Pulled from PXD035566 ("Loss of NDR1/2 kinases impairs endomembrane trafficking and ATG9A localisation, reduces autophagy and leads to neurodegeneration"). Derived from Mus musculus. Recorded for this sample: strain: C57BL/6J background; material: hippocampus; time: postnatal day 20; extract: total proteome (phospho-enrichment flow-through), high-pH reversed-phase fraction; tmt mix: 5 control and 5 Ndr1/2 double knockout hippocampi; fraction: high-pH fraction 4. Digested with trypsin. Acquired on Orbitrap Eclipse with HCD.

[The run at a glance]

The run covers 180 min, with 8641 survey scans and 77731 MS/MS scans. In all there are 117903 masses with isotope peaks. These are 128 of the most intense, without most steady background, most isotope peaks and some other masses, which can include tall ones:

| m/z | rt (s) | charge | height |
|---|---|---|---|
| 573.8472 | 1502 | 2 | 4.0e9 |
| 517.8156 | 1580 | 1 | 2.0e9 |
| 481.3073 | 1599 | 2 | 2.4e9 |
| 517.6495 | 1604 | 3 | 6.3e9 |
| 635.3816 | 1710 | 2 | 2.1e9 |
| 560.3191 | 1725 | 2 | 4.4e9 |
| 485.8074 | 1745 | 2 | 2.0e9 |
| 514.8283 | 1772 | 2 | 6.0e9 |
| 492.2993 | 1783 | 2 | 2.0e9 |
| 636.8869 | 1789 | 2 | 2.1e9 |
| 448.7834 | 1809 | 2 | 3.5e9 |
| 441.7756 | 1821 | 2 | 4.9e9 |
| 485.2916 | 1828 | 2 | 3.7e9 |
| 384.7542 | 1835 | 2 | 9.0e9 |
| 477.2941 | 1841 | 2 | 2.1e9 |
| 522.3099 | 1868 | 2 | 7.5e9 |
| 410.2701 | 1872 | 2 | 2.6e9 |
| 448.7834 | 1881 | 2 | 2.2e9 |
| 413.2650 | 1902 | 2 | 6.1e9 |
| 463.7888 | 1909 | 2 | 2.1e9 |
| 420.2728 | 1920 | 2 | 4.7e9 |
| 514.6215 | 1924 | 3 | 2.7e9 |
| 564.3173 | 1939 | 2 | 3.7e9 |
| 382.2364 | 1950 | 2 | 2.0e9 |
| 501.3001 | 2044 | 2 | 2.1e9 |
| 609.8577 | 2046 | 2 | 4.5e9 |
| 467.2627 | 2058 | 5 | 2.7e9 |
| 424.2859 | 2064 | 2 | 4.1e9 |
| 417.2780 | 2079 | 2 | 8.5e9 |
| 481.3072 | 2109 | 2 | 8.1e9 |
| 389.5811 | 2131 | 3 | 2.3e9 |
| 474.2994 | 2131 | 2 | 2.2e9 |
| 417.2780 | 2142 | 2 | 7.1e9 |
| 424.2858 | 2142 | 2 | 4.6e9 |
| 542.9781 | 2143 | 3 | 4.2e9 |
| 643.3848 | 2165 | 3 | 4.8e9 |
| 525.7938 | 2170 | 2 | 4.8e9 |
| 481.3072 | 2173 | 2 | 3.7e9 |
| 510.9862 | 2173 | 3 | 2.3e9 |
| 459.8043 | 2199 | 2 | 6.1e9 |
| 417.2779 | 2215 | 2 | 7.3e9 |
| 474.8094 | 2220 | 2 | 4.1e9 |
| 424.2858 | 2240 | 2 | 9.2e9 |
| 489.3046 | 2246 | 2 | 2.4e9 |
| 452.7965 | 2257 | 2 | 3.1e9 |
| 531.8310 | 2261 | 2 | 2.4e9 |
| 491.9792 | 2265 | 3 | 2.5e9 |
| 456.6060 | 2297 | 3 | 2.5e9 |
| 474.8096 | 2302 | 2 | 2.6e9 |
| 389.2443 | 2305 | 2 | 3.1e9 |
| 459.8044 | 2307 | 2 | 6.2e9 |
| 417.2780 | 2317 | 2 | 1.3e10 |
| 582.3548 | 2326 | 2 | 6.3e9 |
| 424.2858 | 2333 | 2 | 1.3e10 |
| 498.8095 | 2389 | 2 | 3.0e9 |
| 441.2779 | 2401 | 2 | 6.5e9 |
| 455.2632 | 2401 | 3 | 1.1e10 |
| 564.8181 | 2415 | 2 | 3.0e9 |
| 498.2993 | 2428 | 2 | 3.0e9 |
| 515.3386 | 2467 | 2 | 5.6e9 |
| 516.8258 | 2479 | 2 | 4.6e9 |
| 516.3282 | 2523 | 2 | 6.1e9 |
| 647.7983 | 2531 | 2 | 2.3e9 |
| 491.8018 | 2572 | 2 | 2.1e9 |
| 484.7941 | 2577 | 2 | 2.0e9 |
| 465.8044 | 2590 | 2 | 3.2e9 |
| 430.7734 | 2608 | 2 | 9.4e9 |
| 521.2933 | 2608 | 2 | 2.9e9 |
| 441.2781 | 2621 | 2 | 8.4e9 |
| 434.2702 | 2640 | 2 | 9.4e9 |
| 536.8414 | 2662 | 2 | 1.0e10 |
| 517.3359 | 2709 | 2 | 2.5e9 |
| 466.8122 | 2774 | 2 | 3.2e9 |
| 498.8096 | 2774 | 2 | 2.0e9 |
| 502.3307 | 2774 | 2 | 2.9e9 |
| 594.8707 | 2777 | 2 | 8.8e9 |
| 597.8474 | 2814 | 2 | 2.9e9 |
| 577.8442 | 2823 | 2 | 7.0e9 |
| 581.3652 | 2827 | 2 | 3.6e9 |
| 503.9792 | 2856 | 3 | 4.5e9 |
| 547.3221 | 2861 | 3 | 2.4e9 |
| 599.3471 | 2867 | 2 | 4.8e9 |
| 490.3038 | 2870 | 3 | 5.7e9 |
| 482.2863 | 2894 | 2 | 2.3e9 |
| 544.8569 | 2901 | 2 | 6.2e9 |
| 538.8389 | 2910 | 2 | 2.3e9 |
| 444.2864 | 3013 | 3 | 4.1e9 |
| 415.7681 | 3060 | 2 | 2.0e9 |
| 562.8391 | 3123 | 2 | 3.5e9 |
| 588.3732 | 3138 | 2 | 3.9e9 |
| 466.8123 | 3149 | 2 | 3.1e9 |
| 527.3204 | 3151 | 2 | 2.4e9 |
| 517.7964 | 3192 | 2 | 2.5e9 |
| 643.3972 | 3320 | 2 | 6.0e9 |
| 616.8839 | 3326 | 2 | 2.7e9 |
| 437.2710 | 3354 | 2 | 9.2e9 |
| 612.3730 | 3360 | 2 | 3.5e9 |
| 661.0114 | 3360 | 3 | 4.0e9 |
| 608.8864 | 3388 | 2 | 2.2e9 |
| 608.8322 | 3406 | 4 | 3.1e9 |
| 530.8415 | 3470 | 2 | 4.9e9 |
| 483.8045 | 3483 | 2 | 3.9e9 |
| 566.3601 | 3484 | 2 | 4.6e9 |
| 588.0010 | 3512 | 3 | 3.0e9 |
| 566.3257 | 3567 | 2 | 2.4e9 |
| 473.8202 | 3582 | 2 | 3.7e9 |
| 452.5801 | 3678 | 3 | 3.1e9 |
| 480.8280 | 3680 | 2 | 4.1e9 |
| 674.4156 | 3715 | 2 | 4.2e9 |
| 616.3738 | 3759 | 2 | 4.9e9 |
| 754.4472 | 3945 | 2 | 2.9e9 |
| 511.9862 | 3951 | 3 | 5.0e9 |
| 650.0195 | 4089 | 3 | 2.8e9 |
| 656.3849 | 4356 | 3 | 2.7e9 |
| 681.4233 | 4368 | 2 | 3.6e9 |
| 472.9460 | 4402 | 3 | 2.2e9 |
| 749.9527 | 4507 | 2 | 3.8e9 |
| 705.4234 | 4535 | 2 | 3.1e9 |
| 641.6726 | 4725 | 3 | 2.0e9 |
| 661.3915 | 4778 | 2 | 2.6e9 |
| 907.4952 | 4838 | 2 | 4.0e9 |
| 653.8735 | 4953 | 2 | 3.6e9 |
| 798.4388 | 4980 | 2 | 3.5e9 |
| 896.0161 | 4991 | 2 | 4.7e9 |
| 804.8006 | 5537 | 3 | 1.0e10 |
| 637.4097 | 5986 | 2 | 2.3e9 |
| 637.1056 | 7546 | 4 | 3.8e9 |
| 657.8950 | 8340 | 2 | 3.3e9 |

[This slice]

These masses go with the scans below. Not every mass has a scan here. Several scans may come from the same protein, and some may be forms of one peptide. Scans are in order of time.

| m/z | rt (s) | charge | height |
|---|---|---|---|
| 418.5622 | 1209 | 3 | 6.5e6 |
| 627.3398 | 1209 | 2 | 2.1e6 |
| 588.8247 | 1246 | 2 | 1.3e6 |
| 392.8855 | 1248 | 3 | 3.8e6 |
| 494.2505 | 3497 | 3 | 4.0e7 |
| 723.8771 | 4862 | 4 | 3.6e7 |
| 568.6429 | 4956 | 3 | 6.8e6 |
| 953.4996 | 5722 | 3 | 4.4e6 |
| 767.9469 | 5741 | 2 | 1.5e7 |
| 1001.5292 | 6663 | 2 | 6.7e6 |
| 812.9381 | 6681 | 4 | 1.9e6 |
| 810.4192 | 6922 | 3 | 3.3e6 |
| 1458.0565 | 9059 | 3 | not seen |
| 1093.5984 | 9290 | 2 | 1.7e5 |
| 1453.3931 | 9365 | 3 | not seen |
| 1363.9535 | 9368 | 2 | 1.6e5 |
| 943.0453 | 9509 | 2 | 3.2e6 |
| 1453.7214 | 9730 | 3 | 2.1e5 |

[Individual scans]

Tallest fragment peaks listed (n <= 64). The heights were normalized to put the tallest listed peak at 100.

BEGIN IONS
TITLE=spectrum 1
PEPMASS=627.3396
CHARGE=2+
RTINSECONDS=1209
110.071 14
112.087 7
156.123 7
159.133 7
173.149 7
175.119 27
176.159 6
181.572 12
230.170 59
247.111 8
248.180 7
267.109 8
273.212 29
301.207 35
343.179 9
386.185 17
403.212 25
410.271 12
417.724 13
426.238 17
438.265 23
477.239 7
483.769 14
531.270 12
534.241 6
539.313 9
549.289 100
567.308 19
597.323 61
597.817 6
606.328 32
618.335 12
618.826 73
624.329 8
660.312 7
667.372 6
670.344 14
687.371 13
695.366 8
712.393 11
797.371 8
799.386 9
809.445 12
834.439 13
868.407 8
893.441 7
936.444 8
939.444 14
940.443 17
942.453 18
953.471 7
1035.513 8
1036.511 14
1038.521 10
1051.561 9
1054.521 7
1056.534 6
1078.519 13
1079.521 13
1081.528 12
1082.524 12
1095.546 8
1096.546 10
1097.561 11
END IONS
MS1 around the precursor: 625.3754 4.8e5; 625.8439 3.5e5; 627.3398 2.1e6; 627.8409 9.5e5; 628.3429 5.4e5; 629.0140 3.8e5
Labelled peaks: [(175.119, "y1 +R"), (403.212, "y3 +PM"), (687.371, "y6 +GAR"), (953.471, "y8 +HE"), (477.239, "y8++"), (301.207, "b1 +(+229.16)-A"), (438.265, "b2 +H"), (567.308, "b3 +E"), (624.329, "b4 +G"), (695.366, "b5 +A"), (426.238, "b6++ +R"), (386.185, "y3-NH3"), (670.344, "y6-NH3"), (799.386, "y7-NH3"), (936.444, "y8-NH3"), (834.439, "b6-NH3"), (417.724, "b6-NH3++"), (273.212, "a1"), (410.271, "a2"), (539.313, "a3"), (667.372, "a5"), (618.335, "precursor-H2O++"), (618.826, "precursor-NH3++"), (267.109, "int. HE"), (110.071, "Imm-H"), (112.087, "Imm-R-NH3"), (230.170, "tag ion")]
Putative IDs:
1. (+229.16)-AHEGARPMR	almost certain, 99%
Source protein: Coronin-1C (Coro1c, Q9WUM4) (or a close relative)

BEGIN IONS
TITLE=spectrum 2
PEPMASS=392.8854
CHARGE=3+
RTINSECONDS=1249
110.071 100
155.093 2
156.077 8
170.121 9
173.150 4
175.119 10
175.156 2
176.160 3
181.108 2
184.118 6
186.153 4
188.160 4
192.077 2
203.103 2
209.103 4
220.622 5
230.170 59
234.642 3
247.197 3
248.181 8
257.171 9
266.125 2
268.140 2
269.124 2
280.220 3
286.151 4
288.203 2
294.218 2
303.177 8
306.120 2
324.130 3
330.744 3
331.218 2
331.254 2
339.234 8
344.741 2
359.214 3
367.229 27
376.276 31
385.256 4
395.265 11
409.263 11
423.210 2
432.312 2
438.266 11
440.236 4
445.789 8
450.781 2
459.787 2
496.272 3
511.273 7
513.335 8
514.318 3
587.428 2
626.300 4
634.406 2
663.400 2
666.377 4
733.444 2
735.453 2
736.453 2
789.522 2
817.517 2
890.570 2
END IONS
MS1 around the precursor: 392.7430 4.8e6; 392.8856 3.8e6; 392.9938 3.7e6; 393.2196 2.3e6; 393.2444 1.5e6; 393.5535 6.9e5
Labelled peaks: [(175.119, "y1 +R"), (303.177, "y2 +Q"), (440.236, "y3 +H"), (220.622, "y3++"), (511.273, "y4 +A"), (626.300, "y5 +D"), (367.229, "b1 +(+229.16)-H"), (184.118, "b1++"), (438.266, "b2 +A"), (666.377, "b4 +LD"), (286.151, "y2-NH3"), (423.210, "y3-NH3"), (339.234, "a1"), (181.108, "int. AH-CO"), (209.103, "int. AH"), (266.125, "int. HQ"), (324.130, "int. DAH"), (110.071, "Imm-H"), (230.170, "tag ion")]
Putative IDs:
1. (+229.16)-HALDAHQR	almost certain, 99%
Source protein: V-type proton ATPase subunit F (Atp6v1f, Q9D1K2)

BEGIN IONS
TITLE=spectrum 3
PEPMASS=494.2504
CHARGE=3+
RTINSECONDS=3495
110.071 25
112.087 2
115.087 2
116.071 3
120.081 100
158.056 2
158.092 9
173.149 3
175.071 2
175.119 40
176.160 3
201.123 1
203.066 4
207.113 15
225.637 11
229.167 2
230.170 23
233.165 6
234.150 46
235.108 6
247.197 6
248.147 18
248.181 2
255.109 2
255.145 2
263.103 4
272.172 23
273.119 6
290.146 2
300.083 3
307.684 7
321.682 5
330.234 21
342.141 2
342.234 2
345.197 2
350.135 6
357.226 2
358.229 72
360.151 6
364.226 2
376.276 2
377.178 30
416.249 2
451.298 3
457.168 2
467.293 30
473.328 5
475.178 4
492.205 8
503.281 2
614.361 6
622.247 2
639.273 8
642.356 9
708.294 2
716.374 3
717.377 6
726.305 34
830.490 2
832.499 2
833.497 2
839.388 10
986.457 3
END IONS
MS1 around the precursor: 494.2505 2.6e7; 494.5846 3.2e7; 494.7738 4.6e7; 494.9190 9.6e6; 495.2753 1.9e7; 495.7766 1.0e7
Labelled peaks: [(175.119, "y1 +R"), (290.146, "y2 +D"), (377.178, "y3 +S"), (492.205, "y4 +D"), (639.273, "y5 +F"), (726.305, "y6 +S"), (839.388, "y7 +I"), (986.457, "y8 +F"), (358.229, "b1 +(+229.16)-Q"), (248.147, "b2++ +H"), (642.356, "b3 +F"), (321.682, "b3++"), (158.092, "y1-NH3"), (273.119, "y2-NH3"), (360.151, "y3-NH3"), (475.178, "y4-NH3"), (622.247, "y5-NH3"), (708.294, "y6-H2O"), (330.234, "a1"), (467.293, "a2"), (614.361, "a3"), (175.071, "int. DS-CO"), (201.123, "int. IS"), (203.066, "int. DS"), (207.113, "int. SF-CO"), (235.108, "int. SF"), (263.103, "int. FD"), (350.135, "int. SFD"), (110.071, "Imm-H"), (112.087, "Imm-R-NH3"), (120.081, "Imm-F"), (230.170, "tag ion")]
Putative IDs:
1. (+229.16)-QHFISFDSDR	almost certain, 99%
Source protein: Sorcin (Sri, Q6P069)

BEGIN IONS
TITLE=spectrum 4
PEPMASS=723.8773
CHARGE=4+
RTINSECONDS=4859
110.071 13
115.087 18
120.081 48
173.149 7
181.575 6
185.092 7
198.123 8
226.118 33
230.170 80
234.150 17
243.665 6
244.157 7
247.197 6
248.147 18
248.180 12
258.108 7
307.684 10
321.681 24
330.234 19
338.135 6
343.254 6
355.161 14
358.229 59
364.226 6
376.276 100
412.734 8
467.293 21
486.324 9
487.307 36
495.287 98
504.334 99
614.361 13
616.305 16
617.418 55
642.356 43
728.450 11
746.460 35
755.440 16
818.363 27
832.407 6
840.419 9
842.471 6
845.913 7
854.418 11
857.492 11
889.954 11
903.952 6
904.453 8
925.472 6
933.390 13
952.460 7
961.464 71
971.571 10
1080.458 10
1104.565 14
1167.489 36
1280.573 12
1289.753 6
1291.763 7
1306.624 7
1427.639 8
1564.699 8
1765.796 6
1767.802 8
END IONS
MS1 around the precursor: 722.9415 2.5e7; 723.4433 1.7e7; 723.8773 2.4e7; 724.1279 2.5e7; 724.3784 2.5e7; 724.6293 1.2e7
Compared with scan 3, the neutral mass is about 1411.75 Da heavier. The peaks in common include that scan's b1, b2++, b3 and b3++.
Labelled peaks: [(376.276, "y1 +K(+229.16)"), (504.334, "y2 +Q"), (617.418, "y3 +L"), (746.460, "y4 +E"), (971.571, "y6 +PQ"), (358.229, "b1 +(+229.16)-Q"), (495.287, "b2 +H"), (248.147, "b2++"), (642.356, "b3 +F"), (321.681, "b3++"), (755.440, "b4 +I"), (842.471, "b5 +S"), (1104.565, "b7 +FD"), (1306.624, "b9 +SD"), (854.418, "b13++"), (903.952, "b14++ +V"), (961.464, "b15++ +D"), (486.324, "y2-H2O"), (487.307, "y2-NH3"), (244.157, "y2-NH3++"), (728.450, "y4-H2O"), (857.492, "y5-NH3"), (412.734, "b5-H2O++"), (952.460, "b15-H2O++"), (330.234, "a1"), (467.293, "a2"), (614.361, "a3"), (198.123, "int. PQ-CO"), (226.118, "int. PQ"), (258.108, "int. QE"), (355.161, "int. PQE"), (110.071, "Imm-H"), (120.081, "Imm-F"), (230.170, "tag ion"), (904.453, "b14++ 13C")]
Putative IDs:
1. (+229.16)-QHFISFDSDRSGTVDPQELQK(+229.16)	almost certain, 99%
Source protein: Sorcin (Sri, Q6P069)

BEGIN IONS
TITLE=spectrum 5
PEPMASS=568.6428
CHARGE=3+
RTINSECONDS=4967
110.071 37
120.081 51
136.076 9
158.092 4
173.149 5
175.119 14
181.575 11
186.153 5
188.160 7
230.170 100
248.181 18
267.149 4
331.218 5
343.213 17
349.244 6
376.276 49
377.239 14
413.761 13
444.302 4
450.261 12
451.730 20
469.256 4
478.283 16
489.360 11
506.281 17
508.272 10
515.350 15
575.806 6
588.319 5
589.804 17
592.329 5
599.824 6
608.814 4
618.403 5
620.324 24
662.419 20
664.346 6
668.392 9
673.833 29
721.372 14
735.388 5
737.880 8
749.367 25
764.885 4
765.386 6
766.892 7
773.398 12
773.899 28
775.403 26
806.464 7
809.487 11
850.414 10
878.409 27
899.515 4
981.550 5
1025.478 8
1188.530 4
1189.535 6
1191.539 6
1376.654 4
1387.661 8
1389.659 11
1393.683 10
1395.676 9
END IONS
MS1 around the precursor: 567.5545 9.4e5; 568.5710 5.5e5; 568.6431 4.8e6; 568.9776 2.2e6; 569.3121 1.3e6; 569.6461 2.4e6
Labelled peaks: [(376.276, "y1 +K(+229.16)"), (413.761, "y4++ +FFR"), (478.283, "y5++ +E"), (599.824, "y7++ +NE"), (664.346, "y8++ +E"), (377.239, "b1 +(+229.16)-F"), (506.281, "b2 +E"), (620.324, "b3 +N"), (749.367, "b4 +E"), (878.409, "b5 +E"), (1025.478, "b6 +F"), (515.350, "y2-NH3"), (662.419, "y3-NH3"), (809.487, "y4-NH3"), (349.244, "a1"), (592.329, "a3"), (721.372, "a4"), (850.414, "a5"), (120.081, "Imm-F"), (230.170, "tag ion")]
Putative IDs:
1. (+229.16)-FENEEFFRK(+229.16)	almost certain, 99%
Source protein: Core-binding factor subunit beta (Cbfb, Q08024)

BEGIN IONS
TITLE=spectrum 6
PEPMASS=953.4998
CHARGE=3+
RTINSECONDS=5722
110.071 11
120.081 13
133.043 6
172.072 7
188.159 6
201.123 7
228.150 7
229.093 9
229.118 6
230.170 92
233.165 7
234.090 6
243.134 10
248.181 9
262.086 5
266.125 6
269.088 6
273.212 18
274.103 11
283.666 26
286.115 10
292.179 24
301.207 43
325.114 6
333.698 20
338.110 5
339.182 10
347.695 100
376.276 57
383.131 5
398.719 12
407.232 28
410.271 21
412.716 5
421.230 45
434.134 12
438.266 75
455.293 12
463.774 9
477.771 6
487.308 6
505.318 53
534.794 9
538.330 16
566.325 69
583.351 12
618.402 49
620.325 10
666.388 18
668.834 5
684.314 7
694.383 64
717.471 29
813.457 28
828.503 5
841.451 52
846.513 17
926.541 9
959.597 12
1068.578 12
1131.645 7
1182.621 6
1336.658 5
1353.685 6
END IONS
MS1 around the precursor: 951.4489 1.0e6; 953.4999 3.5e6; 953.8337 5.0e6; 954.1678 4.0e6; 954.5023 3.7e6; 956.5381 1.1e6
Labelled peaks: [(376.276, "y1 +K(+229.16)"), (505.318, "y2 +E"), (618.402, "y3 +I"), (717.471, "y4 +V"), (846.513, "y5 +E"), (959.597, "y6 +L"), (1131.645, "y8 +GD"), (301.207, "b1 +(+229.16)-A"), (438.266, "b2 +H"), (566.325, "b3 +Q"), (283.666, "b3++"), (694.383, "b4 +Q"), (347.695, "b4++"), (841.451, "b5 +F"), (421.230, "b5++"), (477.771, "b6++ +I"), (1068.578, "b7 +N"), (534.794, "b7++"), (1182.621, "b8 +N"), (620.325, "b9++ +G"), (1353.685, "b10 +N"), (487.308, "y2-H2O"), (828.503, "y5-H2O"), (339.182, "b4-NH3++"), (412.716, "b5-NH3++"), (1336.658, "b10-NH3"), (668.834, "b10-NH3++"), (273.212, "a1"), (410.271, "a2"), (538.330, "a3"), (666.388, "a4"), (813.457, "a5"), (172.072, "int. NG"), (201.123, "int. DL-CO"), (229.093, "int. NN"), (229.118, "int. DL"), (234.090, "int. C(+57.02)T-CO"), (243.134, "int. LE"), (262.086, "int. C(+57.02)T"), (266.125, "int. HQ"), (274.103, "int. TGD"), (286.115, "int. NNG"), (434.134, "int. C(+57.02)TGD"), (110.071, "Imm-H"), (120.081, "Imm-F"), (133.043, "Imm-C(cam)"), (230.170, "tag ion")]
Putative IDs:
1. (+229.16)-AHQQFINNGNIC(+57.02)TGDLEVIEK(+229.16)	almost certain, 99%
Source protein: Phospholipid phosphatase-related protein type 1 (Plppr1, Q8BFZ2)

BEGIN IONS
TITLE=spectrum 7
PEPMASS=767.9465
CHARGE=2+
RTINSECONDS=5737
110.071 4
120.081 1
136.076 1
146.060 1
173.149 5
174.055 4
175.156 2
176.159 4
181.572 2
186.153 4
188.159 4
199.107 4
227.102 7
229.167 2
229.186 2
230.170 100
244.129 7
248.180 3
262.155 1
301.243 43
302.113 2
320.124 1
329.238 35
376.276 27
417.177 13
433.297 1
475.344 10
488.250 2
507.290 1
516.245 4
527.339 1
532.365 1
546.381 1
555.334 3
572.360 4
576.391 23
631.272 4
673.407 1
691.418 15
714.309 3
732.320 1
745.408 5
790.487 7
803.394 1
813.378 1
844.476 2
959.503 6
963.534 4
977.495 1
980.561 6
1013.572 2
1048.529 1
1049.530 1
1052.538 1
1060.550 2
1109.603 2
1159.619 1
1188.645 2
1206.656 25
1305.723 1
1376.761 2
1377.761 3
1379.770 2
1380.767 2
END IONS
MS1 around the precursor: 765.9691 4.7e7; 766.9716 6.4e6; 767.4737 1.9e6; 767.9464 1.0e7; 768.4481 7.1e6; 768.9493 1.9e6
Labelled peaks: [(376.276, "y1 +K(+229.16)"), (475.344, "y2 +V"), (576.391, "y3 +T"), (691.418, "y4 +D"), (790.487, "y5 +V"), (980.561, "y6 +W(+3.99)"), (1109.603, "y7 +E"), (1206.656, "y8 +P"), (329.238, "b1 +(+229.16)-V"), (555.334, "b3 +PE"), (745.408, "b4 +W(+3.99)"), (844.476, "b5 +V"), (959.503, "b6 +D"), (1060.550, "b7 +T"), (1159.619, "b8 +V"), (673.407, "y4-H2O"), (963.534, "y6-NH3"), (1188.645, "y8-H2O"), (301.243, "a1"), (527.339, "a3"), (199.107, "int. PE-CO"), (227.102, "int. PE"), (302.113, "int. EW(+3.99)-H2O"), (320.124, "int. EW(+3.99)"), (417.177, "int. PEW(+3.99)"), (516.245, "int. PEW(+3.99)V"), (631.272, "int. PEW(+3.99)VD"), (732.320, "int. PEW(+3.99)VDT"), (230.170, "tag ion")]
Putative IDs:
1. (+229.16)-VPEW(+3.99)VDTVK(+229.16)	highly likely, 90%
Source protein: Small ribosomal subunit protein eS19 (Rps19, Q9CZX8)

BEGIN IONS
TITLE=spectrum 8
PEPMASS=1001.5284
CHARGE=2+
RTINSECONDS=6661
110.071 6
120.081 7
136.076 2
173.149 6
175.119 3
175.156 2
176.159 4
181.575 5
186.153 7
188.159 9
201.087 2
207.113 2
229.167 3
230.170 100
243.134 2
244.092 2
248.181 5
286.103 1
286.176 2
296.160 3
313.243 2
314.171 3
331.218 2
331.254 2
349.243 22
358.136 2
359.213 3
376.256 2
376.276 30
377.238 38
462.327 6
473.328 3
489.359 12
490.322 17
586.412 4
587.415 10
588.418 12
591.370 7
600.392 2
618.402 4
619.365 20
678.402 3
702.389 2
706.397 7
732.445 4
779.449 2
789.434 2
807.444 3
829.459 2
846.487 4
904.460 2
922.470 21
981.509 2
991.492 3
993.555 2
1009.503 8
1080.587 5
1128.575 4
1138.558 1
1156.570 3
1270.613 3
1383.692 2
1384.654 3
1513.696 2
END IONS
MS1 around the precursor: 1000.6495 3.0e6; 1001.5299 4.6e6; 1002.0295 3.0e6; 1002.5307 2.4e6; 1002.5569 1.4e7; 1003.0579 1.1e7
Labelled peaks: [(376.276, "y1 +K(+229.16)"), (489.359, "y2 +L"), (618.402, "y3 +E"), (732.445, "y4 +N"), (846.487, "y5 +N"), (993.555, "y6 +F"), (1080.587, "y7 +S"), (1383.692, "y10 +STD"), (377.238, "b1 +(+229.16)-F"), (490.322, "b2 +L"), (619.365, "b3 +E"), (706.397, "b4 +S"), (807.444, "b5 +T"), (922.470, "b6 +D"), (1009.503, "b7 +S"), (1156.570, "b8 +F"), (1270.613, "b9 +N"), (1384.654, "b10 +N"), (1513.696, "b11 +E"), (600.392, "y3-H2O"), (829.459, "y5-NH3"), (789.434, "b5-H2O"), (904.460, "b6-H2O"), (991.492, "b7-H2O"), (1138.558, "b8-H2O"), (349.243, "a1"), (462.327, "a2"), (591.370, "a3"), (678.402, "a4"), (779.449, "a5"), (981.509, "a7"), (1128.575, "a8"), (243.134, "int. LE"), (244.092, "int. NE"), (358.136, "int. NNE"), (120.081, "Imm-F"), (230.170, "tag ion")]
Putative IDs:
1. (+229.16)-FLESTDSFNNELK(+229.16)	almost certain, 99%
Source protein: SWI/SNF-related matrix-associated actin-dependent regulator of chromatin subfamily E member 1 (Smarce1, O54941)

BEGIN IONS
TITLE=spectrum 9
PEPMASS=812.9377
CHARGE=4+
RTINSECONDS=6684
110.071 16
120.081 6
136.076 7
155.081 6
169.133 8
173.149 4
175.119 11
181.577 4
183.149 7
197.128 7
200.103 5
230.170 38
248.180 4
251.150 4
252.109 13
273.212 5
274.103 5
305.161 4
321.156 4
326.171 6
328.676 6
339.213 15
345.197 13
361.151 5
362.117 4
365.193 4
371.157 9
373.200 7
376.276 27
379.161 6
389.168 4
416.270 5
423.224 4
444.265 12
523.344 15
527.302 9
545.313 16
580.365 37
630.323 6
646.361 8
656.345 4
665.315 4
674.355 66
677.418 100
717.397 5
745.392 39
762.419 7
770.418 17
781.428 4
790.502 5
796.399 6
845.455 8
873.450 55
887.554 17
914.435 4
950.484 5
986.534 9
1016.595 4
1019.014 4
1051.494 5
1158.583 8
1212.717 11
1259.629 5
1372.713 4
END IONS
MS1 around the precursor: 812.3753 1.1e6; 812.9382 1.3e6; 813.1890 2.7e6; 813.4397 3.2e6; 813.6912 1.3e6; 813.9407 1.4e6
Labelled peaks: [(376.276, "y1 +K(+229.16)"), (523.344, "y2 +F"), (580.365, "y3 +G"), (677.418, "y4 +P"), (339.213, "y4++"), (790.502, "y5 +L"), (887.554, "y6 +P"), (1016.595, "y7 +E"), (1212.717, "y9 +PV"), (345.197, "b1 +(+229.16)-D"), (444.265, "b2 +V"), (545.313, "b3 +T"), (674.355, "b4 +E"), (745.392, "b5 +A"), (873.450, "b6 +Q"), (986.534, "b7 +I"), (1158.583, "b9 +GD"), (1259.629, "b10 +T"), (1372.713, "b11 +L"), (950.484, "b15++"), (1019.014, "b16++ +H"), (527.302, "b3-H2O"), (656.345, "b4-H2O"), (416.270, "a2"), (646.361, "a4"), (717.397, "a5"), (845.455, "a6"), (155.081, "int. PG"), (169.133, "int. PV-CO"), (197.128, "int. PV"), (200.103, "int. AQ"), (251.150, "int. LH"), (252.109, "int. HN"), (274.103, "int. GDT"), (326.171, "int. PVE"), (365.193, "int. LHN"), (389.168, "int. HNH"), (423.224, "int. PVEP"), (110.071, "Imm-H"), (120.081, "Imm-F"), (136.076, "Imm-Y"), (230.170, "tag ion")]
Putative IDs:
1. (+229.16)-DVTEAQIGDTLYLHNHPVEPLPGFK(+229.16)	almost certain, 99%
Source protein: Translation factor Guf1, mitochondrial (Guf1, Q8C3X4)

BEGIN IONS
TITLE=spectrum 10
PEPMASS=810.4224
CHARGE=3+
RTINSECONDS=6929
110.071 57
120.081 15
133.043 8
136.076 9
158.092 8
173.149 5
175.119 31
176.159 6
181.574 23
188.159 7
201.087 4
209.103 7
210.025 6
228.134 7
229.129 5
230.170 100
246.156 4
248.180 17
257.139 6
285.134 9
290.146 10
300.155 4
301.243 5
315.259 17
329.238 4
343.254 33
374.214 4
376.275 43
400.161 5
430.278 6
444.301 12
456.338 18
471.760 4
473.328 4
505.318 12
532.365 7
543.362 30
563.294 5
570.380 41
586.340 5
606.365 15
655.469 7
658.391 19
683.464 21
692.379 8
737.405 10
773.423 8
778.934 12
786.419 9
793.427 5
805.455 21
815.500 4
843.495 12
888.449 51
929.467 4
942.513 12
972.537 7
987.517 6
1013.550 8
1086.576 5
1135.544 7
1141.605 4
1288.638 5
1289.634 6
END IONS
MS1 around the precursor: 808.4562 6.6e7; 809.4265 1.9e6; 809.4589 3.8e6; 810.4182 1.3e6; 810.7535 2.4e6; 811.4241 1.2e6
Labelled peaks: [(175.119, "y1 +R"), (246.156, "y2 +A"), (430.278, "y4 +AL"), (543.362, "y5 +L"), (658.391, "y6 +D"), (805.455, "y7 +F"), (942.513, "y8 +H"), (471.760, "y8++"), (1013.550, "y9 +A"), (1141.605, "y10 +Q"), (343.254, "b1 +(+229.16)-I"), (456.338, "b2 +I"), (570.380, "b3 +N"), (683.464, "b4 +L"), (843.495, "b5 +C(+57.02)"), (972.537, "b6 +E"), (1086.576, "b7 +N"), (1288.638, "b9 +SD"), (158.092, "y1-NH3"), (229.129, "y2-NH3"), (315.259, "a1"), (655.469, "a4"), (815.500, "a5"), (209.103, "int. AH"), (228.134, "int. IN"), (257.139, "int. HF-CO"), (285.134, "int. HF"), (300.155, "int. DLA"), (400.161, "int. HFD"), (110.071, "Imm-H"), (120.081, "Imm-F"), (133.043, "Imm-C(cam)"), (230.170, "tag ion"), (1289.634, "b9 13C")]
Putative IDs:
1. (+229.16)-IINLC(+57.02)ENSDQAHFDLALAR	almost certain, 99%
Source protein: HEAT repeat-containing protein 5B (Heatr5b, Q8C547)

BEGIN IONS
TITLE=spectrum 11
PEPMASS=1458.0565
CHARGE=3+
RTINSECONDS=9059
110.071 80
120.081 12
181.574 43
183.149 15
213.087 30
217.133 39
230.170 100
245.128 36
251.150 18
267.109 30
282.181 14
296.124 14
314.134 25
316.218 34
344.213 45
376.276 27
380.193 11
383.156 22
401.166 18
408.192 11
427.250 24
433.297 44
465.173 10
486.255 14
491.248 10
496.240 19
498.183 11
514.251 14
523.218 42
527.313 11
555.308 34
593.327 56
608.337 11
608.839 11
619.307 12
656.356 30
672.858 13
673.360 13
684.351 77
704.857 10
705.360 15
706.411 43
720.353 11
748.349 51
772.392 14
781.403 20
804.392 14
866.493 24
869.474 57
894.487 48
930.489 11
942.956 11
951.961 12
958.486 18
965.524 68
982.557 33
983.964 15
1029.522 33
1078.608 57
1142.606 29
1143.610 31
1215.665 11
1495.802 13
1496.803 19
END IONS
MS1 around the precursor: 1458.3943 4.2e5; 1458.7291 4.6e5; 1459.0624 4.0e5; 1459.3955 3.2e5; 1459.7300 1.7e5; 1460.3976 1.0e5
Labelled peaks: [(376.276, "y1 +K(+229.16)"), (433.297, "y2 +G"), (593.327, "y3 +C(+57.02)"), (706.411, "y4 +L"), (869.474, "y5 +Y"), (982.557, "y6 +I"), (1495.802, "y11"), (344.213, "b1 +(+229.16)-N"), (491.248, "b2 +M(+15.99)"), (619.307, "b3 +Q"), (748.349, "b4 +E"), (958.486, "b6 +PI"), (1029.522, "b7 +A"), (1142.606, "b8 +L"), (704.857, "b10++ +HE"), (965.524, "y6-NH3"), (1078.608, "y7-NH3"), (427.250, "b2-CH4SO"), (555.308, "b3-CH4SO"), (684.351, "b4-CH4SO"), (781.403, "b5-CH4SO"), (894.487, "b6-CH4SO"), (1215.665, "b9-CH4SO"), (316.218, "a1"), (720.353, "a4"), (930.489, "a6"), (213.087, "int. DP"), (217.133, "int. PF-CO"), (245.128, "int. PF"), (251.150, "int. LH"), (267.109, "int. HE"), (282.181, "int. PIA"), (296.124, "int. PDT-H2O"), (314.134, "int. PDT"), (380.193, "int. LHE"), (401.166, "int. PDTS"), (408.192, "int. PFY"), (514.251, "int. PDTSI"), (523.218, "int. PFYD"), (110.071, "Imm-H"), (120.081, "Imm-F"), (230.170, "tag ion"), (705.360, "b10++ 13C"), (1143.610, "b8 13C"), (1496.803, "y11 13C")]
Putative IDs:
1. (+229.16)-NM(+15.99)QEPIALHEM(+15.99)DTSNGVLLPFYDPDTSIIYLC(+57.02)GK(+229.16)	highly likely, 90%
Source protein: Coronin-1C (Coro1c, Q9WUM4)

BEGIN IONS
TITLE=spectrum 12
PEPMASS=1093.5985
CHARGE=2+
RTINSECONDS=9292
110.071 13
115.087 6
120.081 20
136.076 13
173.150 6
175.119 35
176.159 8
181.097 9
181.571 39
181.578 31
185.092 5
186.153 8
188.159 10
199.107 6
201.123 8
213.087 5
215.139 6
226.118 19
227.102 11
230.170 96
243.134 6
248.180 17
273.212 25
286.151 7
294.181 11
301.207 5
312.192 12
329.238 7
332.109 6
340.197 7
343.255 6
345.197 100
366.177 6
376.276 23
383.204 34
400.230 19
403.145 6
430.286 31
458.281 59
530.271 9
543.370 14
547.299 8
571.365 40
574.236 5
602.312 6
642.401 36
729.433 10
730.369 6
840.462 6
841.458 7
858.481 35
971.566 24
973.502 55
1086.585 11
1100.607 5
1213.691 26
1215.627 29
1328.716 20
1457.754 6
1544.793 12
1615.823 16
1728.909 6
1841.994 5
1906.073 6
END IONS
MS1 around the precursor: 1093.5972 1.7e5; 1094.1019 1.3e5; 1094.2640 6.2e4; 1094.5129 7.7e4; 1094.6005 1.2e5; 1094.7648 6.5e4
Labelled peaks: [(175.119, "y1 +R"), (400.230, "y3 +PQ"), (547.299, "y4 +F"), (971.566, "y8"), (1100.607, "y9 +E"), (1213.691, "y10 +I"), (1457.754, "y12 +ED"), (1544.793, "y13 +S"), (1615.823, "y14 +A"), (1728.909, "y15 +L"), (1841.994, "y16 +L"), (345.197, "b1 +(+229.16)-D"), (458.281, "b2 +L"), (571.365, "b3 +L"), (642.401, "b4 +A"), (729.433, "b5 +S"), (858.481, "b6 +E"), (973.502, "b7 +D"), (1086.585, "b8 +I"), (1215.627, "b9 +E"), (1328.716, "b10 +I"), (286.151, "y2-NH3"), (383.204, "y3-NH3"), (530.271, "y4-NH3"), (841.458, "y7-NH3"), (840.462, "b6-H2O"), (430.286, "a2"), (543.370, "a3"), (181.097, "int. PT-H2O"), (199.107, "int. PT"), (215.139, "int. TL"), (226.118, "int. PQ"), (243.134, "int. IE"), (294.181, "int. IPT-H2O"), (312.192, "int. IPT"), (332.109, "int. SED"), (403.145, "int. ASED"), (120.081, "Imm-F"), (230.170, "tag ion")]
Putative IDs:
1. (+229.16)-DLLASEDIEIPTLFPQR	almost certain, 99%
Source protein: TOM1-like protein 1 (Tom1l1, Q923U0)

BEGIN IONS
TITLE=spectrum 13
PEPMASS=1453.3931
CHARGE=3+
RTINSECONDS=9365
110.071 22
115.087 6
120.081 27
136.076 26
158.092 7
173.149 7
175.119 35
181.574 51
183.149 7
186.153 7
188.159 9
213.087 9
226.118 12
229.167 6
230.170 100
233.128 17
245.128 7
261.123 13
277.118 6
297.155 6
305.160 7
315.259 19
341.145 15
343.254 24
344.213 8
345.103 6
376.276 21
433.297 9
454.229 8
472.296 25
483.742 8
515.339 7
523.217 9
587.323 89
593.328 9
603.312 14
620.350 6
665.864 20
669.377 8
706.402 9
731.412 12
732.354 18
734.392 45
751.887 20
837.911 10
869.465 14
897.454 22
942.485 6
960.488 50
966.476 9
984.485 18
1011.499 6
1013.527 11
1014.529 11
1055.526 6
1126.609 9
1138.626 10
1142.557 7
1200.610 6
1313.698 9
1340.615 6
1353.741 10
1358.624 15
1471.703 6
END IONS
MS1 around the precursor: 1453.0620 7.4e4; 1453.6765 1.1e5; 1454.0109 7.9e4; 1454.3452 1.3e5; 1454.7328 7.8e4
Labelled peaks: [(376.276, "y1 +K(+229.16)"), (433.297, "y2 +G"), (593.328, "y3 +C(+57.02)"), (344.213, "b1 +(+229.16)-N"), (603.312, "b3 +MQ"), (732.354, "b4 +E"), (942.485, "b6 +PI"), (1013.527, "b7 +A"), (1126.609, "b8 +L"), (110.071, "Imm-H"), (120.081, "Imm-F"), (136.076, "Imm-Y"), (230.170, "tag ion"), (1014.529, "b7 13C")]
Putative IDs:
1. (+229.16)-NMQEPIALHEM(+15.99)DTSNGVLLPFYDPDTSIIYLC(+57.02)GK(+229.16) selected as M+2	more likely than not, 80%
2. (+229.16)-NMQEPIALHEM(+15.99)DTSN(+0.98)GVLLPFYDPDTSIIYLC(+57.02)GK(+229.16) selected as M+1	less likely, 5%
A deamidated peptide is hard to tell from a heavier isotope of the unmodified one.
Source protein: Coronin-1C (Coro1c, Q9WUM4)

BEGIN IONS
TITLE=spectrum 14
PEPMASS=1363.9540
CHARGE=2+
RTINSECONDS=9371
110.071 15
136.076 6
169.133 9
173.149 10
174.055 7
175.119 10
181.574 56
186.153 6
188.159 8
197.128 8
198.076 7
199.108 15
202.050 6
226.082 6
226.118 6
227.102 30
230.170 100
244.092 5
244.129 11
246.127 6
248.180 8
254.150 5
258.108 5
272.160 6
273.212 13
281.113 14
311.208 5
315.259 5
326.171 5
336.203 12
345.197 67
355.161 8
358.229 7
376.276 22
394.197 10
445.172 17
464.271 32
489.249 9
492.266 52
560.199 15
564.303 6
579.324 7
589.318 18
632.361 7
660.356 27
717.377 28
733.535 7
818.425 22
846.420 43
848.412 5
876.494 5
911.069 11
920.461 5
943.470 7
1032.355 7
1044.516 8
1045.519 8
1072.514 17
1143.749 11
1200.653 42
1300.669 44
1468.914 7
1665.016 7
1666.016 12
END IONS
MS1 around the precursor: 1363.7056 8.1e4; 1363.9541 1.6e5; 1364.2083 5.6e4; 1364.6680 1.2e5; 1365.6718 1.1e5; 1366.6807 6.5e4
Labelled peaks: -
Putative IDs: no reliable match

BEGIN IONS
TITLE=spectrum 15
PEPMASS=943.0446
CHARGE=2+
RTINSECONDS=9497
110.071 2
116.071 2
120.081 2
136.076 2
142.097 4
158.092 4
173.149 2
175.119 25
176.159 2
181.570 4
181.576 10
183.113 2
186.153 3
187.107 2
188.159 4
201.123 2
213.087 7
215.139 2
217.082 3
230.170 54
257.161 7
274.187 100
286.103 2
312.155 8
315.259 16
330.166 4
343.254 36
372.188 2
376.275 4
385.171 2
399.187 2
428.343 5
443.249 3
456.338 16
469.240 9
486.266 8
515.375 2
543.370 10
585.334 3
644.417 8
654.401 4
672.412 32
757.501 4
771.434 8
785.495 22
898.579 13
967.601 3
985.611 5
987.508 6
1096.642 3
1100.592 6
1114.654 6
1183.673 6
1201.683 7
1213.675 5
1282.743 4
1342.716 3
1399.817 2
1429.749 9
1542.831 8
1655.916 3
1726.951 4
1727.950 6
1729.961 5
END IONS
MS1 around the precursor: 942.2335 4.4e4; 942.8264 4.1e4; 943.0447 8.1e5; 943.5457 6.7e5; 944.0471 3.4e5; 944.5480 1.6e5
Labelled peaks: [(175.119, "y1 +R"), (274.187, "y2 +V"), (486.266, "y4 +PD"), (585.334, "y5 +V"), (771.434, "y7 +SV"), (987.508, "y9 +SE"), (1100.592, "y10 +L"), (1213.675, "y11 +I"), (1342.716, "y12 +E"), (1429.749, "y13 +S"), (1542.831, "y14 +I"), (343.254, "b1 +(+229.16)-L"), (456.338, "b2 +I"), (543.370, "b3 +S"), (672.412, "b4 +E"), (785.495, "b5 +I"), (898.579, "b6 +L"), (985.611, "b7 +S"), (1114.654, "b8 +E"), (1201.683, "b9 +S"), (1399.817, "b11 +VV"), (158.092, "y1-NH3"), (257.161, "y2-NH3"), (372.188, "y3-NH3"), (469.240, "y4-NH3"), (654.401, "b4-H2O"), (967.601, "b7-H2O"), (1096.642, "b8-H2O"), (1183.673, "b9-H2O"), (1282.743, "b10-H2O"), (315.259, "a1"), (428.343, "a2"), (515.375, "a3"), (644.417, "a4"), (757.501, "a5"), (183.113, "int. IS-H2O"), (187.107, "int. SV"), (201.123, "int. IS"), (213.087, "int. PD"), (217.082, "int. SE"), (312.155, "int. VPD"), (330.166, "int. ISE"), (443.249, "int. ISEI"), (230.170, "tag ion")]
Putative IDs:
1. (+229.16)-LISEILSESVVPDVR	almost certain, 99%
Source protein: SWI/SNF-related matrix-associated actin-dependent regulator of chromatin subfamily E member 1 (Smarce1, O54941)

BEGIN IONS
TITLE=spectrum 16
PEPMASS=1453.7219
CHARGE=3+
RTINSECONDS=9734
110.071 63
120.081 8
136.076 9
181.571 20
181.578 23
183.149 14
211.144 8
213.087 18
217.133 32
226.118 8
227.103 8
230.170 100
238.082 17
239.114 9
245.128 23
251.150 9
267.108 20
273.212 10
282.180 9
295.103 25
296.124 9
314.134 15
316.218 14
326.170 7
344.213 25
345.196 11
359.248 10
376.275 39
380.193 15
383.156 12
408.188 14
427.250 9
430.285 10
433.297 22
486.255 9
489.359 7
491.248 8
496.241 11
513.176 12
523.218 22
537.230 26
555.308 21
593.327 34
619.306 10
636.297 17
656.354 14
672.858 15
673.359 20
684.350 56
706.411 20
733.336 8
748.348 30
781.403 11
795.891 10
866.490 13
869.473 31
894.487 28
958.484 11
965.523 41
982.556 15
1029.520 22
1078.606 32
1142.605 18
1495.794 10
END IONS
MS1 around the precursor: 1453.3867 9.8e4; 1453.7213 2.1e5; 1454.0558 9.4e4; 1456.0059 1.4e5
Labelled peaks: [(376.275, "y1 +K(+229.16)"), (433.297, "y2 +G"), (593.327, "y3 +C(+57.02)"), (706.411, "y4 +L"), (869.473, "y5 +Y"), (982.556, "y6 +I"), (1495.794, "y11"), (344.213, "b1 +(+229.16)-N"), (491.248, "b2 +M(+15.99)"), (619.306, "b3 +Q"), (748.348, "b4 +E"), (958.484, "b6 +PI"), (1029.520, "b7 +A"), (1142.605, "b8 +L"), (359.248, "y1-NH3"), (345.196, "y4-NH3++"), (965.523, "y6-NH3"), (1078.606, "y7-NH3"), (427.250, "b2-CH4SO"), (555.308, "b3-CH4SO"), (684.350, "b4-CH4SO"), (781.403, "b5-CH4SO"), (894.487, "b6-CH4SO"), (316.218, "a1"), (282.180, "int. PIA"), (296.124, "int. PDT-H2O"), (314.134, "int. PDT"), (380.193, "int. LHE"), (408.188, "int. PFY"), (513.176, "int. HEMD"), (523.218, "int. PFYD"), (110.071, "Imm-H"), (120.081, "Imm-F"), (136.076, "Imm-Y"), (230.170, "tag ion")]
Putative IDs:
1. (+229.16)-NM(+15.99)QEPIALHEMDTSN(+0.98)GVLLPFYDPDTSIIYLC(+57.02)GK(+229.16) selected as M+2	highly likely, 90%
Source protein: Coronin-1C (Coro1c, Q9WUM4)

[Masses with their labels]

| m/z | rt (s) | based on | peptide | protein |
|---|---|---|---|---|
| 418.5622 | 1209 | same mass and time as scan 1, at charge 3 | (+229.16)-AHEGARPMR | Coro1c (or a close relative) |
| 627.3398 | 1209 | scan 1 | (+229.16)-AHEGARPMR | Coro1c (or a close relative) |
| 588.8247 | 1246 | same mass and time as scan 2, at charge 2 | (+229.16)-HALDAHQR | Atp6v1f |
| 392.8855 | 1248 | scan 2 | (+229.16)-HALDAHQR | Atp6v1f |
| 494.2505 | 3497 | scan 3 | (+229.16)-QHFISFDSDR | Sri |
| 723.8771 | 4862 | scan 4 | (+229.16)-QHFISFDSDRSGTVDPQELQK(+229.16) | Sri |
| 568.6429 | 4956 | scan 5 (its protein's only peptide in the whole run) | (+229.16)-FENEEFFRK(+229.16) | Cbfb (rests on one peptide) |
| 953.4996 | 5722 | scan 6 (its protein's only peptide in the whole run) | (+229.16)-AHQQFINNGNIC(+57.02)TGDLEVIEK(+229.16) | Plppr1 (rests on one peptide) |
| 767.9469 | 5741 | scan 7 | (+229.16)-VPEW(+3.99)VDTVK(+229.16) | Rps19 |
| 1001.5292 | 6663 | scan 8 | (+229.16)-FLESTDSFNNELK(+229.16) | Smarce1 |
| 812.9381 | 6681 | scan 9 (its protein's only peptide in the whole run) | (+229.16)-DVTEAQIGDTLYLHNHPVEPLPGFK(+229.16) | Guf1 (rests on one peptide) |
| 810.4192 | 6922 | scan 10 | (+229.16)-IINLC(+57.02)ENSDQAHFDLALAR | Heatr5b |
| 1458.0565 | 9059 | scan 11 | (+229.16)-NM(+15.99)QEPIALHEM(+15.99)DTSNGVLLPFYDPDTSIIYLC(+57.02)GK(+229.16) | Coro1c |
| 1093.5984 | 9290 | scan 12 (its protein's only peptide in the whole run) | (+229.16)-DLLASEDIEIPTLFPQR | Tom1l1 (rests on one peptide) |
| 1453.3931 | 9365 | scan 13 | (+229.16)-NMQEPIALHEM(+15.99)DTSNGVLLPFYDPDTSIIYLC(+57.02)GK(+229.16) selected as M+2 (uncertain) | Coro1c |
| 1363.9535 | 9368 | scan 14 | unknown | - |
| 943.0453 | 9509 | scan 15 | (+229.16)-LISEILSESVVPDVR | Smarce1 |
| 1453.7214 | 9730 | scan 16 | (+229.16)-NM(+15.99)QEPIALHEMDTSN(+0.98)GVLLPFYDPDTSIIYLC(+57.02)GK(+229.16) selected as M+2 | Coro1c |

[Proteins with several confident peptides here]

- Scans 1, 11, 13 and 16: 2 peptides of Coronin-1C (Coro1c, Q9WUM4). These scans cover residues 215-223 and 252-285 of its 474 residues. 1 of the peptides could also come from a close relative.
- Scans 3 and 4: 2 peptides of Sorcin (Sri, Q6P069). These scans cover residues 107-127 of its 198 residues.
- Scans 8 and 15: 2 peptides of SWI/SNF-related matrix-associated actin-dependent regulator of chromatin subfamily E member 1 (Smarce1, O54941). These scans cover residues 202-216 and 259-271 of its 411 residues.